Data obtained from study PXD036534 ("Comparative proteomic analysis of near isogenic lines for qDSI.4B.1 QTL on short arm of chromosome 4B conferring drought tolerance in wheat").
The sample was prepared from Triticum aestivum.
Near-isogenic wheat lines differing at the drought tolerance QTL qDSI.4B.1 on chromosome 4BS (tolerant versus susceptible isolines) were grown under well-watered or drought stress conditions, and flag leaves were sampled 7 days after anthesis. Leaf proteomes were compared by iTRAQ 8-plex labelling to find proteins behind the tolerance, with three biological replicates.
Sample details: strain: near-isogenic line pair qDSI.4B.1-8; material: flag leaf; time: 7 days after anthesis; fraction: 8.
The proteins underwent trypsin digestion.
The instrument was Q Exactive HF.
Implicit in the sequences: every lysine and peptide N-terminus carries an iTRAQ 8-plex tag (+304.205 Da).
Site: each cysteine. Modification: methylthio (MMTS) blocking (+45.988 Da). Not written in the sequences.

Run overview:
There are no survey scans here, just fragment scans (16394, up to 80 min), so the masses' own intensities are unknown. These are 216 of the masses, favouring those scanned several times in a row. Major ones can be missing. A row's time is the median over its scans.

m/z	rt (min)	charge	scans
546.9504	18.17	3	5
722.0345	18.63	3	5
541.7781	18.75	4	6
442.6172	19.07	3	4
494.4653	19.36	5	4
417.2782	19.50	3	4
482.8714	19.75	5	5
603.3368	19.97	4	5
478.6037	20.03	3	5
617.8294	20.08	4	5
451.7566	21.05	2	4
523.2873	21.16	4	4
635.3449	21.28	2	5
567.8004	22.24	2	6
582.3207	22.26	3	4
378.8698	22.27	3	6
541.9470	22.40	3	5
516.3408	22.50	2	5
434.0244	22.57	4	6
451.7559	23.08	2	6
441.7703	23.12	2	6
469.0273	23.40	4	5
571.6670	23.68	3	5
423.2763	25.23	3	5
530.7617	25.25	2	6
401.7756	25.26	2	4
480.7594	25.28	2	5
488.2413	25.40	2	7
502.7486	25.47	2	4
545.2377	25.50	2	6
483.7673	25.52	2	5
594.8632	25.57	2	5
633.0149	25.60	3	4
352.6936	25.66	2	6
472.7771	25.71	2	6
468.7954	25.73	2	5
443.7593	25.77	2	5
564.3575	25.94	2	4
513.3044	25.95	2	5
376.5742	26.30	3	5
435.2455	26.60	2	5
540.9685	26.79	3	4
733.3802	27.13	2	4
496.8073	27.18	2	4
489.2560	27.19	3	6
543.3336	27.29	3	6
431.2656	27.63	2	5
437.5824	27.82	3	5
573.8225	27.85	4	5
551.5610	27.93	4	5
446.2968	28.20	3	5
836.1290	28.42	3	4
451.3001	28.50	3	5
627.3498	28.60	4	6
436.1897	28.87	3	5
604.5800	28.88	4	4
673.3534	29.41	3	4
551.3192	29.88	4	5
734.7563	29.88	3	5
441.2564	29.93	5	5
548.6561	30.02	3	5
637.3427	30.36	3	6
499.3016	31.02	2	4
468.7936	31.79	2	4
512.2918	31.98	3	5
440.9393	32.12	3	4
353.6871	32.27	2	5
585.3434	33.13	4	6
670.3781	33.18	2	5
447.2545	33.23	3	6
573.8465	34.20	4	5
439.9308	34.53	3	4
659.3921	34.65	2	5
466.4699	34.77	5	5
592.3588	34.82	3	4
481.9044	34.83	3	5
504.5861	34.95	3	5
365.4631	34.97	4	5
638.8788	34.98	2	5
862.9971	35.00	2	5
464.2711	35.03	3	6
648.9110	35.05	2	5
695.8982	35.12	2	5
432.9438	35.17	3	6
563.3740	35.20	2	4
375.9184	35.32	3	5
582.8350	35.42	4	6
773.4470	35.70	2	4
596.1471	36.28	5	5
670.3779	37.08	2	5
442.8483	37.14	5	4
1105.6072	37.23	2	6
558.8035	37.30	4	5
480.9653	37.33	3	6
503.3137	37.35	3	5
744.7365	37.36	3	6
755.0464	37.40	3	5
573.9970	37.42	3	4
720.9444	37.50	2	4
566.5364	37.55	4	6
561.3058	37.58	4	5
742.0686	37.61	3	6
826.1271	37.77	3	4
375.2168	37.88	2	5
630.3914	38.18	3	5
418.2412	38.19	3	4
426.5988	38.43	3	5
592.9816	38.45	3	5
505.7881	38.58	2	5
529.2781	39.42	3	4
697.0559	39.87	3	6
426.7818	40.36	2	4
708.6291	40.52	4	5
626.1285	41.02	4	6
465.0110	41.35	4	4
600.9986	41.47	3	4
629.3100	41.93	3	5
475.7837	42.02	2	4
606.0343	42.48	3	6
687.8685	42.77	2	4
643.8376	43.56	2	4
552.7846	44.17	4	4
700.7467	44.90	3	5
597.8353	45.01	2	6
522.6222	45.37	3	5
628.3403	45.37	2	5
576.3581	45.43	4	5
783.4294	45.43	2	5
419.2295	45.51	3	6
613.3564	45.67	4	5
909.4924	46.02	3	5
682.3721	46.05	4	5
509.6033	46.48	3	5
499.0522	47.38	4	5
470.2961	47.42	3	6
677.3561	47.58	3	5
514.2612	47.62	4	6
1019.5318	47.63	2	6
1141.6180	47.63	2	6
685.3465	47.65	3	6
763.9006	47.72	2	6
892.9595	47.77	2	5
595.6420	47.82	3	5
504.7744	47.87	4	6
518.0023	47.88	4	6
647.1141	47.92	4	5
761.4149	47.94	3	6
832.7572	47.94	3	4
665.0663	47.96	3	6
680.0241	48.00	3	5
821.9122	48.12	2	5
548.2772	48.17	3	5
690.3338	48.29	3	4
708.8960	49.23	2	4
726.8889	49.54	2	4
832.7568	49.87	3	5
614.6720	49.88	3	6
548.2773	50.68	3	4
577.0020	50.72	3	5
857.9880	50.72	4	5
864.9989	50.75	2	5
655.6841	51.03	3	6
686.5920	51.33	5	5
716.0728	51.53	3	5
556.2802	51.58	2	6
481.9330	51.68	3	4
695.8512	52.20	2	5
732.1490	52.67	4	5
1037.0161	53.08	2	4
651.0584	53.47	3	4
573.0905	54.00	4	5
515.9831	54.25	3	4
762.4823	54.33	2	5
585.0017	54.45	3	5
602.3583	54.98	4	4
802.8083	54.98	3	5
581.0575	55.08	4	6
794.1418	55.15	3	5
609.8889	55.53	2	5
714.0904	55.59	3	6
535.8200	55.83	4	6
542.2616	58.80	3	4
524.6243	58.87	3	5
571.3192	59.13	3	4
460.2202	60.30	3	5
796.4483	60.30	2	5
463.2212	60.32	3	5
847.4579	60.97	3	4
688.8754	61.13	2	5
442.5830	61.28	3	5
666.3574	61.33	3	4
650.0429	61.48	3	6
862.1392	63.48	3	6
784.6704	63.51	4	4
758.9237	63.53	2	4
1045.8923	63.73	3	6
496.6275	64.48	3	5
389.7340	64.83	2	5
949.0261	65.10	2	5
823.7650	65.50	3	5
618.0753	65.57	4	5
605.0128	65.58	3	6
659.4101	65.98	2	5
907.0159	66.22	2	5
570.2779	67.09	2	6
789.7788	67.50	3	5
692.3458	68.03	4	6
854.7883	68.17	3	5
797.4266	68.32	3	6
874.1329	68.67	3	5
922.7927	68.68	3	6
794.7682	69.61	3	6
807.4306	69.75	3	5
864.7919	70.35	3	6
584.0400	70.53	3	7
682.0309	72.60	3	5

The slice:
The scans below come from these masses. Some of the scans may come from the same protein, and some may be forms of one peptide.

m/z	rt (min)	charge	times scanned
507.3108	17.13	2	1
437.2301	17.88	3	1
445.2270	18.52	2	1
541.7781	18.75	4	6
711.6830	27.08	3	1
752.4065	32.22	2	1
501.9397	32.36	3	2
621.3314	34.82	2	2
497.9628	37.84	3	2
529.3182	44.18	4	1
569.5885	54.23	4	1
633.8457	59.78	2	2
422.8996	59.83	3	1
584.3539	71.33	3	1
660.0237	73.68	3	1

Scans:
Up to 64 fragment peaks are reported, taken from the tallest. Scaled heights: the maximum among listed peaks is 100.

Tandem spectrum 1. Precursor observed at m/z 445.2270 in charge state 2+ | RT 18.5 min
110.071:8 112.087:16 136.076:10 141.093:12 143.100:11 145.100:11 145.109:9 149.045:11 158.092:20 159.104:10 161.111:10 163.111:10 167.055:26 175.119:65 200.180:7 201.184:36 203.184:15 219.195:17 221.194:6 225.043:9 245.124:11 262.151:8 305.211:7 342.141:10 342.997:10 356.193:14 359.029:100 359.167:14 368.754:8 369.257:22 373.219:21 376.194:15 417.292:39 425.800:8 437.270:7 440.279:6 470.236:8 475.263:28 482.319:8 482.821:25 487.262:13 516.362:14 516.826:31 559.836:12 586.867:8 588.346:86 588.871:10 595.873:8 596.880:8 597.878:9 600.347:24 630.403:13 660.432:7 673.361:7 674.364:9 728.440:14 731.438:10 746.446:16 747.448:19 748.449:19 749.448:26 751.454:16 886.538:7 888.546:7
Best hit: none found

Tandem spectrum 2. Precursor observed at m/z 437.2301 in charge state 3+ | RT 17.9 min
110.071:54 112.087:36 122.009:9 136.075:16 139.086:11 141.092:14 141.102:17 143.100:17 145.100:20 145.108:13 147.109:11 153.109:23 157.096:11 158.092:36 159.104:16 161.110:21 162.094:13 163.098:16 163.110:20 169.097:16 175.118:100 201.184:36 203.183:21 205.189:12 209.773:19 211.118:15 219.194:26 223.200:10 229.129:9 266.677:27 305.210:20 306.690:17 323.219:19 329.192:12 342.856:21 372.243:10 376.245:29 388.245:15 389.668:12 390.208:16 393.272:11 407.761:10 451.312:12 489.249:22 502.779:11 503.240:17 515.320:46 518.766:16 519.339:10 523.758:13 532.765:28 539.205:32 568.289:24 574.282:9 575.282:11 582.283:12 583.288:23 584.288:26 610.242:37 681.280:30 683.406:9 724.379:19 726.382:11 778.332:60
Best hit: ARPAACGSAR - firm, 99%
Interpreted peaks: imm. R-NH3 (112.087), int. PA-CO (141.102), y1-NH3 (158.092), int. PA (169.097), y1 (175.118), y2-NH3 (229.129), b2++ (266.677), intact tag (305.210), b3-NH3++ (306.690), b1 (376.245), y8++ (389.668), y4 (390.208), b7++ (489.249), b2-NH3 (515.320), b8-H2O++ (523.758), b8++ (532.765), y5 (539.205), b9++ (568.289), y6 (610.242), y7 (681.280), b4-NH3 (683.406), y8 (778.332)

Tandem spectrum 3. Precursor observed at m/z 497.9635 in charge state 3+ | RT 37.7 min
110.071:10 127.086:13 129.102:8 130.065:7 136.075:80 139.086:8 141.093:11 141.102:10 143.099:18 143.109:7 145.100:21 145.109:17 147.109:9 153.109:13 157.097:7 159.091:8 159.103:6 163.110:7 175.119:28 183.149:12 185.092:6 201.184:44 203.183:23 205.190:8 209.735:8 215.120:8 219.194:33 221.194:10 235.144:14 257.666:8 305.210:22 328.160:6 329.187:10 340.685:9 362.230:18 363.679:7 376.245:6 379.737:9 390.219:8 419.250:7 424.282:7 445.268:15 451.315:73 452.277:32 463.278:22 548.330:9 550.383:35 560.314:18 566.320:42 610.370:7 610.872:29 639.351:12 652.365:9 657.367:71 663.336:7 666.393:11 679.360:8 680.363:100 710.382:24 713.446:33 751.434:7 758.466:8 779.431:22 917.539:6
Best hit: FNNVYVK - firm, 99%
Interpreted peaks: imm. Y (136.075), intact tag (305.210), int. NNV (328.160), a1 (424.282), y1 (451.315), b1 (452.277), y2 (550.383), b2 (566.320), a3 (652.365), b3-NH3 (663.336), b3 (680.363), y3 (713.446), a4 (751.434), b4 (779.431)

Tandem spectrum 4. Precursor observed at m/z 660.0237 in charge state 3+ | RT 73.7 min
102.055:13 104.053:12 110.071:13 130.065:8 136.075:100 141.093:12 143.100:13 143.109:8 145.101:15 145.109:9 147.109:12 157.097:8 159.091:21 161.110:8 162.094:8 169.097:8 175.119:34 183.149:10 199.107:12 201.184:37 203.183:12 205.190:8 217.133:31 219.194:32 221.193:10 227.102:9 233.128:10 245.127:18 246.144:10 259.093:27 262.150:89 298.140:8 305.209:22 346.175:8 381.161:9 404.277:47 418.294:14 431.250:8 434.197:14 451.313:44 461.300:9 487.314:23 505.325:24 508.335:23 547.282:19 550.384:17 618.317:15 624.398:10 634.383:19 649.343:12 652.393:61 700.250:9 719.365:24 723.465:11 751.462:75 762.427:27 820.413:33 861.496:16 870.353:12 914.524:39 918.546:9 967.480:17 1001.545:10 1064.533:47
Best hit: VTFVYPFTTAIGDSR - tentative, 50%; else VTFVYPFTTALGDSR - tentative, 50%
Interpreted peaks (first sequence): imm. Y (136.075), y1 (175.119), int. PF-CO (217.133), int. PF (245.127), y2 (262.150), intact tag (305.209), int. PFT (346.175), b1 (404.277), y4 (434.197), b2-H2O (487.314), b2 (505.325), y5 (547.282), y6 (618.317), a3 (624.398), b3-H2O (634.383), b3 (652.393), y7 (719.365), a4 (723.465), b4 (751.462), y8 (820.413), b5 (914.524), y9 (967.480), y10 (1064.533)

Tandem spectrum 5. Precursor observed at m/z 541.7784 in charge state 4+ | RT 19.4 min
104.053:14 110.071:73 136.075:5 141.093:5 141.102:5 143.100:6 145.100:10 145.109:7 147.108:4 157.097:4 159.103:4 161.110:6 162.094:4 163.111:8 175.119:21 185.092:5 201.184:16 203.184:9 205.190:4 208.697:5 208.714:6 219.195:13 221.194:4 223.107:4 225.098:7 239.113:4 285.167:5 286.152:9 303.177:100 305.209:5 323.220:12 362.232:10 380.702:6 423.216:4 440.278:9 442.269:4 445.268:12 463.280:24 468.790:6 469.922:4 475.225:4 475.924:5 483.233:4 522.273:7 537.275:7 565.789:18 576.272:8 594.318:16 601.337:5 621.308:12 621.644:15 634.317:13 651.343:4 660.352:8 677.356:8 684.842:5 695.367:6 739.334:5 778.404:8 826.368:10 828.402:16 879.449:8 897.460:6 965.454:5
Best hit: no peptide assigned

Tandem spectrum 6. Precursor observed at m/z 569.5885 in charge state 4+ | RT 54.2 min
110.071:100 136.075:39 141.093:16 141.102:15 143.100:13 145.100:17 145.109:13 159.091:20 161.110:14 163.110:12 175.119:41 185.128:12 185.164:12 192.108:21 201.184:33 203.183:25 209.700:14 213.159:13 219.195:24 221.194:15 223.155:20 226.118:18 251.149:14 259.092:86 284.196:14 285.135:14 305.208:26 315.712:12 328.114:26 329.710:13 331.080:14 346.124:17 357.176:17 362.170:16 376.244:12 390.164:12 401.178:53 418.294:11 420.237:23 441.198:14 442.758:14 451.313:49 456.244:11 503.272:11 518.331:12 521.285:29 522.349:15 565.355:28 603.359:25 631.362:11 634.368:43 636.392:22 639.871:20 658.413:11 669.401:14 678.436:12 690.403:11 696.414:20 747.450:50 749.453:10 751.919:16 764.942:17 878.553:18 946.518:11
Best hit: DTILHIQDKPALFR - firm, 99%
Interpreted peaks: imm. H (110.071), y1 (175.119), intact tag (305.208), int. IQD (357.176), b1 (420.237), b5++ (442.758), b2-H2O (503.272), y6++ (518.331), b2 (521.285), y5 (603.359), y8-NH3++ (631.362), b3 (634.368), y8++ (639.871), y9++ (696.414), b4 (747.450), y10++ (764.942)

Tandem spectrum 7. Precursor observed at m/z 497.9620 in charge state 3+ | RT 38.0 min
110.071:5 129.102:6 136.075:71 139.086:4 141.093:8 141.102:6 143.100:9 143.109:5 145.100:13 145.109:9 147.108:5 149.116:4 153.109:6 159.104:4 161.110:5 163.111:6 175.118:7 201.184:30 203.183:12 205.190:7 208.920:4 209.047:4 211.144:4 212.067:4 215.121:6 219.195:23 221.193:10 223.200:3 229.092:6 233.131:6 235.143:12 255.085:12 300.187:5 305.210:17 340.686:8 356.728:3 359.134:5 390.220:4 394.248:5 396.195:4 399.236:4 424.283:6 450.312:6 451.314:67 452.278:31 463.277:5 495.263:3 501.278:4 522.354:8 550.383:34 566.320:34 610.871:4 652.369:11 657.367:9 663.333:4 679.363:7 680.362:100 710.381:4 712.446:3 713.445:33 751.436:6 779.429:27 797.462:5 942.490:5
The same precursor as scan 3 and at about the same time. Recurring here: that scan's b1, b2, b3, b4, y1, y2 and y3.
Best hit: FNNVYVK - firm, 99%
Interpreted peaks: imm. Y (136.075), int. NN (229.092), intact tag (305.210), a1 (424.283), y1 (451.314), b1 (452.278), y2 (550.383), b2 (566.320), a3 (652.369), b3-NH3 (663.333), b3 (680.362), y3 (713.445), a4 (751.436), b4 (779.429), b5 (942.490)

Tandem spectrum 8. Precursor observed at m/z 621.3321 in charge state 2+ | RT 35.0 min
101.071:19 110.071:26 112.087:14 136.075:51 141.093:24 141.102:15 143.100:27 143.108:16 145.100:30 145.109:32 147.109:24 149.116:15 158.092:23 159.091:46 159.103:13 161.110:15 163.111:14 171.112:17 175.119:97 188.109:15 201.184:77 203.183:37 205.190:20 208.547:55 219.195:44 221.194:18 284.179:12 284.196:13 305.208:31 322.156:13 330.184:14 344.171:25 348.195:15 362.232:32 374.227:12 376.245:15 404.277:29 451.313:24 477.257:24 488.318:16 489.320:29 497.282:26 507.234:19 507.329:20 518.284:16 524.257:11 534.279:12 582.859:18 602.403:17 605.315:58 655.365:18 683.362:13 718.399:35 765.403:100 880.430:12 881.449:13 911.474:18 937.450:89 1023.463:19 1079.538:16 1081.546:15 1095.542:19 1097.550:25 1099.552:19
Best hit: GDGAIYWR - firm, 99%
Interpreted peaks: imm. R-NH3 (112.087), imm. Y (136.075), y1-NH3 (158.092), imm. W (159.091), y1 (175.119), intact tag (305.208), y2-NH3 (344.171), b1 (362.232), b2 (477.257), y3-NH3 (507.234), y3 (524.257), b3 (534.279), b4 (605.315), b5 (718.399), y6 (765.403), y7 (880.430)

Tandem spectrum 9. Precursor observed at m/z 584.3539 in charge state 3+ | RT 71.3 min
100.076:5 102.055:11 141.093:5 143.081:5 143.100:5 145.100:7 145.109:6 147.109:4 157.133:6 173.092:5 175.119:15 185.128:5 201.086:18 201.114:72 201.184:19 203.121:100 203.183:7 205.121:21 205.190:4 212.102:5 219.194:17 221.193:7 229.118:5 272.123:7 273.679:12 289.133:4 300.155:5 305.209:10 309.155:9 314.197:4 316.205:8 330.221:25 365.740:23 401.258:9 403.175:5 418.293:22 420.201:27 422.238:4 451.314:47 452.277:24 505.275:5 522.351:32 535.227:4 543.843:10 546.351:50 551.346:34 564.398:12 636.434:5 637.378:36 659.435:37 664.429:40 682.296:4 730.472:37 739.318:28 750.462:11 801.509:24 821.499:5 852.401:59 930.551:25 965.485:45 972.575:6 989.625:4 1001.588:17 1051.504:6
Best hit: LQLAAEALDAK - firm, 99%
Interpreted peaks: imm. E (102.055), int. AAE (272.123), int. ALD (300.155), intact tag (305.209), b1 (418.293), y1 (451.314), y2 (522.351), b2 (546.351), y3 (637.378), b3 (659.435), b4 (730.472), y4 (750.462), b5 (801.509), y5 (821.499), b6 (930.551), b7 (1001.588)

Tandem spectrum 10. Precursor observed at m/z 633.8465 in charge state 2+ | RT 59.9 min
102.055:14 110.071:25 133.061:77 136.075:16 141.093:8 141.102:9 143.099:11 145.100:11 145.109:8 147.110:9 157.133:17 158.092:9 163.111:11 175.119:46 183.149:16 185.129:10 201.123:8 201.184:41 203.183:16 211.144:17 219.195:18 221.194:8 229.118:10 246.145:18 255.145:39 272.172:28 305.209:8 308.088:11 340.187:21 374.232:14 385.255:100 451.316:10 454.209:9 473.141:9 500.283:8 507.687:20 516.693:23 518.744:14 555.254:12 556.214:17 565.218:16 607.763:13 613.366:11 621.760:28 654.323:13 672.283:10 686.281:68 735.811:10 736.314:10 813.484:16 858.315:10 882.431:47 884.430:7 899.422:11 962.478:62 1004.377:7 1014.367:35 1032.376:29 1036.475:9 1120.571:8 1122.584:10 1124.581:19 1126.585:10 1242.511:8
Best hit: CTVLDLPR - firm, 99%
Interpreted peaks: y1-NH3 (158.092), y1 (175.119), y2-NH3 (255.145), y2 (272.172), y3 (385.255), b1 (454.209), y4 (500.283), b2 (555.254), y5 (613.366), b3 (654.323), y7 (813.484), b5 (882.431)

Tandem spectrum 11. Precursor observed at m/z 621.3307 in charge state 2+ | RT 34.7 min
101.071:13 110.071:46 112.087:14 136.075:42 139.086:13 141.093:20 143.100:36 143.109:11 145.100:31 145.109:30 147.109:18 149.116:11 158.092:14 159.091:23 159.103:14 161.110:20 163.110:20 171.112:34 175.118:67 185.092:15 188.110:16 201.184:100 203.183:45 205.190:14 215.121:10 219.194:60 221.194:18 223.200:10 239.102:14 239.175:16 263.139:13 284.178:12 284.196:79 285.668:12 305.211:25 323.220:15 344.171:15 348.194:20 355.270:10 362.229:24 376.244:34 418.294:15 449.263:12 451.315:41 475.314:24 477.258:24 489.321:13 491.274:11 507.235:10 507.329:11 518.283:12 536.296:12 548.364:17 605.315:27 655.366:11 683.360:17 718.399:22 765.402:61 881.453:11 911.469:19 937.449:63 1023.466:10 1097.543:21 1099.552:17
The same precursor as scan 8 and at about the same time. Recurring here: that scan's b1, b2, b4, b5, y1 and y6.
Best hit: GDGAIYWR - firm, 99%
Interpreted peaks: imm. R-NH3 (112.087), imm. Y (136.075), y1-NH3 (158.092), imm. W (159.091), y1 (175.118), intact tag (305.211), y2-NH3 (344.171), b1 (362.229), a2 (449.263), b2 (477.258), y3-NH3 (507.235), b4 (605.315), b5 (718.399), y6 (765.402), b6 (881.453)

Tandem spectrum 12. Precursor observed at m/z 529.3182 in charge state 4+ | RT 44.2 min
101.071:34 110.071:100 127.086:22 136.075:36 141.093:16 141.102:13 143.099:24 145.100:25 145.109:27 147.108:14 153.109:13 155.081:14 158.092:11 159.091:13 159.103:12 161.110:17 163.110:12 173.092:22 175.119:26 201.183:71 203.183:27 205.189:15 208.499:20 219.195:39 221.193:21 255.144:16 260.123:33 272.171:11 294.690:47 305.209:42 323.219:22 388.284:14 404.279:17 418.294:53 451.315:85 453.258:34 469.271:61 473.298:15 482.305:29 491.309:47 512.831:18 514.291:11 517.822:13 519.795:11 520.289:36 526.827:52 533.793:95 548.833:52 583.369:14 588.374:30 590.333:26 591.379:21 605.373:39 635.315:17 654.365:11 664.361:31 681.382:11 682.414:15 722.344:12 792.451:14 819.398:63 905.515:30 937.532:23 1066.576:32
Best hit: IMDKLPGYHK - firm, 99%
Interpreted peaks: imm. H (110.071), imm. Y (136.075), y2++ (294.690), intact tag (305.209), b1 (418.294), y1 (451.315), y5++ (453.258), b4++ (548.833), y2 (588.374), b5++ (605.373), b3 (664.361), b7++ (682.414), int. MDKL (792.451), y5 (905.515)

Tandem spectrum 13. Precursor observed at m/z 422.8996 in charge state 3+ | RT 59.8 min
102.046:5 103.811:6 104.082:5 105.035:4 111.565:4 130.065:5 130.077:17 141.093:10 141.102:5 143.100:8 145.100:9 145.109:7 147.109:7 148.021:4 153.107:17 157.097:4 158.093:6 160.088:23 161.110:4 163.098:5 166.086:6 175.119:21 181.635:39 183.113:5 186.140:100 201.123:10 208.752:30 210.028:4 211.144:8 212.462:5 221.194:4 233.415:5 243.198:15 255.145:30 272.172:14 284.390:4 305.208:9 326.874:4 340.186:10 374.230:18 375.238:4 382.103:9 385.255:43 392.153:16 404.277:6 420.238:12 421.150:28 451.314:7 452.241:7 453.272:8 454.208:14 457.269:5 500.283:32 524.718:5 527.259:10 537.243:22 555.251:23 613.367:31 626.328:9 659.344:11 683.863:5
The same neutral mass as scan 10, in a different charge state and at about the same time. Shared peaks include scan 10's b1, y1, y2, y3, y4 and y5.
Best hit: CTVLDLPR - firm, 99%
Interpreted peaks: y1-NH3 (158.093), y1 (175.119), y2-NH3 (255.145), y2 (272.172), y3 (385.255), b1 (454.208), y4 (500.283), a2 (527.259), b2-H2O (537.243), y5 (613.367), a3 (626.328)

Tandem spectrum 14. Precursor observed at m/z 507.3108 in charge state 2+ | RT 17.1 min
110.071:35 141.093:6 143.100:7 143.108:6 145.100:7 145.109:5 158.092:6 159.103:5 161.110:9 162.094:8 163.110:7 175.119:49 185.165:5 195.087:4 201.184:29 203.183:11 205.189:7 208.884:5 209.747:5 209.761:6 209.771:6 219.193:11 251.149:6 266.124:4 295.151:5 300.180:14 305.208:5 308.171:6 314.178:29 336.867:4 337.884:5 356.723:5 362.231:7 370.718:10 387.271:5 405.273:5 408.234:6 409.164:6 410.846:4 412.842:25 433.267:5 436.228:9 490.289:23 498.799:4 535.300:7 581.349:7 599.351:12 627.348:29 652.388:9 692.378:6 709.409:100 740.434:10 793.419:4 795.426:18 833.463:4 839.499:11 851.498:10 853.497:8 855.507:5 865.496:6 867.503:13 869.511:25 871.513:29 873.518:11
Best hit: GAGHLVR - tentative, 50%; else GAGHIVR - tentative, 50%
Interpreted peaks (first sequence): imm. H (110.071), y1-NH3 (158.092), y1 (175.119), int. AGH (266.124), int. GHL (308.171), b4++ (314.178), b1 (362.231), b5++ (370.718), y3 (387.271), a2 (405.273), b2 (433.267), b3 (490.289), precursor-NH3++ (498.799), y5 (581.349), a4 (599.351), b4 (627.348), y6 (652.388), b5 (740.434), b6 (839.499)

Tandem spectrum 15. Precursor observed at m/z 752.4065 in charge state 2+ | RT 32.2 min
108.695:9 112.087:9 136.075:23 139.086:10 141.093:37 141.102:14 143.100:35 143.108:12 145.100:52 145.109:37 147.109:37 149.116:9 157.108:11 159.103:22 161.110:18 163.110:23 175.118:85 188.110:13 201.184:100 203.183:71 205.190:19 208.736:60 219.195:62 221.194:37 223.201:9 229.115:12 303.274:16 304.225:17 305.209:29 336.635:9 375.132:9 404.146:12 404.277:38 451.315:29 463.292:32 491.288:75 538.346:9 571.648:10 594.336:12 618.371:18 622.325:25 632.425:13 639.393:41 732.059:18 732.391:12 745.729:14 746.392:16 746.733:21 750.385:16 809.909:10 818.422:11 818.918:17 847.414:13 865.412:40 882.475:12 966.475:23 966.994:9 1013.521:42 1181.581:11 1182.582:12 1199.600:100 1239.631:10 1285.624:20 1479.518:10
Best hit: WMQDTSK - firm, 99%
Interpreted peaks: intact tag (305.209), int. MQD (375.132), y1 (451.315), a1 (463.292), b1 (491.288), y2 (538.346), a2 (594.336), b2 (622.325), y3 (639.393), b3 (750.385), b4 (865.412), y5 (882.475), y6 (1013.521)

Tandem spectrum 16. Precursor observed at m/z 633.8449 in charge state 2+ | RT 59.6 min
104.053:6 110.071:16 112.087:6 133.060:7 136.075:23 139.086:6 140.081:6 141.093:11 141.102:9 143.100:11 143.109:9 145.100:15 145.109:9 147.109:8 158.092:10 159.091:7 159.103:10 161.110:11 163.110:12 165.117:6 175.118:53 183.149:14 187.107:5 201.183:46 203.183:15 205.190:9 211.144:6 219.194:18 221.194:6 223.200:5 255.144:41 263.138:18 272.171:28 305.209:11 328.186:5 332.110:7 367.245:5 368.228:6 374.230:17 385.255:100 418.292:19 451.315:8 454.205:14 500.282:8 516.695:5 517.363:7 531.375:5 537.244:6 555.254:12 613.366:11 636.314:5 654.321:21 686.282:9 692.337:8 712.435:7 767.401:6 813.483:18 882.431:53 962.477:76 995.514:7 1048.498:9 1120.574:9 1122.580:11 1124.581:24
The same neutral mass as scan 13, in a different charge state and at about the same time. Shared peaks include scan 13's b1, y1, y2, y3, y4 and y5.
Best hit: CTVLDLPR - firm, 99%
Interpreted peaks: imm. R-NH3 (112.087), y1-NH3 (158.092), y1 (175.118), int. LP-CO (183.149), int. LP (211.144), y2-NH3 (255.144), y2 (272.171), intact tag (305.209), int. VLD (328.186), y3-H2O (367.245), y3-NH3 (368.228), y3 (385.255), b1 (454.205), y4 (500.282), b2-H2O (537.244), b2 (555.254), y5 (613.366), b3-H2O (636.314), b3 (654.321), y6 (712.435), b4 (767.401), y7 (813.483), b5 (882.431), b6 (995.514)

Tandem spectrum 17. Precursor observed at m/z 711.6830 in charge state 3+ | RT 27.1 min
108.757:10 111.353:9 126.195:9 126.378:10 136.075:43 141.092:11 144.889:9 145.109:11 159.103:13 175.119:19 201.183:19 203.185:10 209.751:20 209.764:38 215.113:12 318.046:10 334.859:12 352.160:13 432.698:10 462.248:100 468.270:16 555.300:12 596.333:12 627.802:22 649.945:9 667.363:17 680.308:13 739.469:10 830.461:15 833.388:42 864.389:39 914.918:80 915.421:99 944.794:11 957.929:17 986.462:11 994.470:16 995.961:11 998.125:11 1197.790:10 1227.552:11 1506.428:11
Best hit: YGAAPDRYAPSGGGGGYGR - good, 90%
Interpreted peaks: imm. Y (136.075), y1 (175.119), y2-NH3 (215.113), y10++ (432.698), b1 (468.270), b3 (596.333), y13++ (627.802), b4 (667.363), y8 (680.308), y18++ (833.388), y10 (864.389)

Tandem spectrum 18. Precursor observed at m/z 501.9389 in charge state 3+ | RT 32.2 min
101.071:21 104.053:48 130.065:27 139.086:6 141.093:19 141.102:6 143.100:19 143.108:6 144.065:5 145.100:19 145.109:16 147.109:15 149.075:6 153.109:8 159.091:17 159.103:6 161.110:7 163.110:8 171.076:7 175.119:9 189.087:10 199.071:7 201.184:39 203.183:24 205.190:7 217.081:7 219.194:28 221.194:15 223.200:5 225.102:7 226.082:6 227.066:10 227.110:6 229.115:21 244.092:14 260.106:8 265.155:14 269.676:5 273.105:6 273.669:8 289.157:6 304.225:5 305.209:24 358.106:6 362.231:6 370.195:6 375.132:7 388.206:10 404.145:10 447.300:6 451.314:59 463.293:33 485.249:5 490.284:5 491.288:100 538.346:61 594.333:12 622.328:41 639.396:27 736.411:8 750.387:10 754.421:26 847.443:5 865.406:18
The same neutral mass as scan 15, in a different charge state and at about the same time. The peaks in common include scan 15's b1, b2, b3, b4, y1, y2 and y3.
Best hit: WMQDTSK - firm, 99%
Interpreted peaks: imm. Q (101.071), imm. M (104.053), imm. W (159.091), int. TS-H2O (171.076), int. TS (189.087), int. DT-H2O (199.071), int. DT (217.081), int. QD (244.092), int. MQ (260.106), y2++ (269.676), intact tag (305.209), int. MQD (375.132), y1 (451.314), a1 (463.293), b1 (491.288), y2 (538.346), a2 (594.333), b2 (622.328), y3 (639.396), y4-H2O (736.411), b3 (750.387), y4 (754.421), b4 (865.406)

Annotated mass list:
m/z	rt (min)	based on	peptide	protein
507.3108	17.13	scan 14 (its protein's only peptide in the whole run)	GAGHLVR (I or L uncertain)	NAD-dependent epimerase/dehydratase domain-containing protein (A0A9R1L8A6) (rests on one peptide)
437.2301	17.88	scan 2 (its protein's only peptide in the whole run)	ARPAACGSAR	Heat shock 70 kDa protein 17 (A0A9R1IJW7) (rests on one peptide)
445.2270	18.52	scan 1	unassigned	-
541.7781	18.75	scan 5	unassigned	-
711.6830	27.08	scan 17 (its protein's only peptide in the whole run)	YGAAPDRYAPSGGGGGYGR	Uncharacterized protein (A0A3B6IM57) (rests on one peptide)
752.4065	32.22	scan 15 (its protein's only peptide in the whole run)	WMQDTSK	NADH dehydrogenase [ubiquinone] iron-sulfur protein 6, mitochondrial (A0A9R1LVY3) (rests on one peptide)
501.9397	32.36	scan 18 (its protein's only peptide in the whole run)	WMQDTSK	NADH dehydrogenase [ubiquinone] iron-sulfur protein 6, mitochondrial (A0A9R1LVY3) (rests on one peptide)
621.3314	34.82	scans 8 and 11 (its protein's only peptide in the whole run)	GDGAIYWR	3'(2'),5'-bisphosphate nucleotidase (A0A3B6I110) (rests on one peptide)
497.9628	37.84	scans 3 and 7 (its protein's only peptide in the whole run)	FNNVYVK	Polyadenylate-binding protein (A0A3B6SEH7) (rests on one peptide)
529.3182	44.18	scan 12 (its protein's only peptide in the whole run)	IMDKLPGYHK	COR410 (rests on one peptide)
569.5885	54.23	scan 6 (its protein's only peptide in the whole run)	DTILHIQDKPALFR	PEAMT1 (or a close relative) (rests on one peptide)
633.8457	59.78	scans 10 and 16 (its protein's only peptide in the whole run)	CTVLDLPR	acetylserotonin O-methyltransferase (A0A3B5ZMY8) (rests on one peptide)
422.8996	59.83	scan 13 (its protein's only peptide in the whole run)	CTVLDLPR	acetylserotonin O-methyltransferase (A0A3B5ZMY8) (rests on one peptide)
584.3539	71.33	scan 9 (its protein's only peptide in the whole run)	LQLAAEALDAK	RCK N-terminal domain-containing protein (A0A9R1J5P6) (rests on one peptide)
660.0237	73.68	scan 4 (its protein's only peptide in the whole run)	VTFVYPFTTAIGDSR (I or L uncertain)	Thylakoid lumenal 17.9 kDa protein, chloroplastic (A0A3B6ECY7) (rests on one peptide)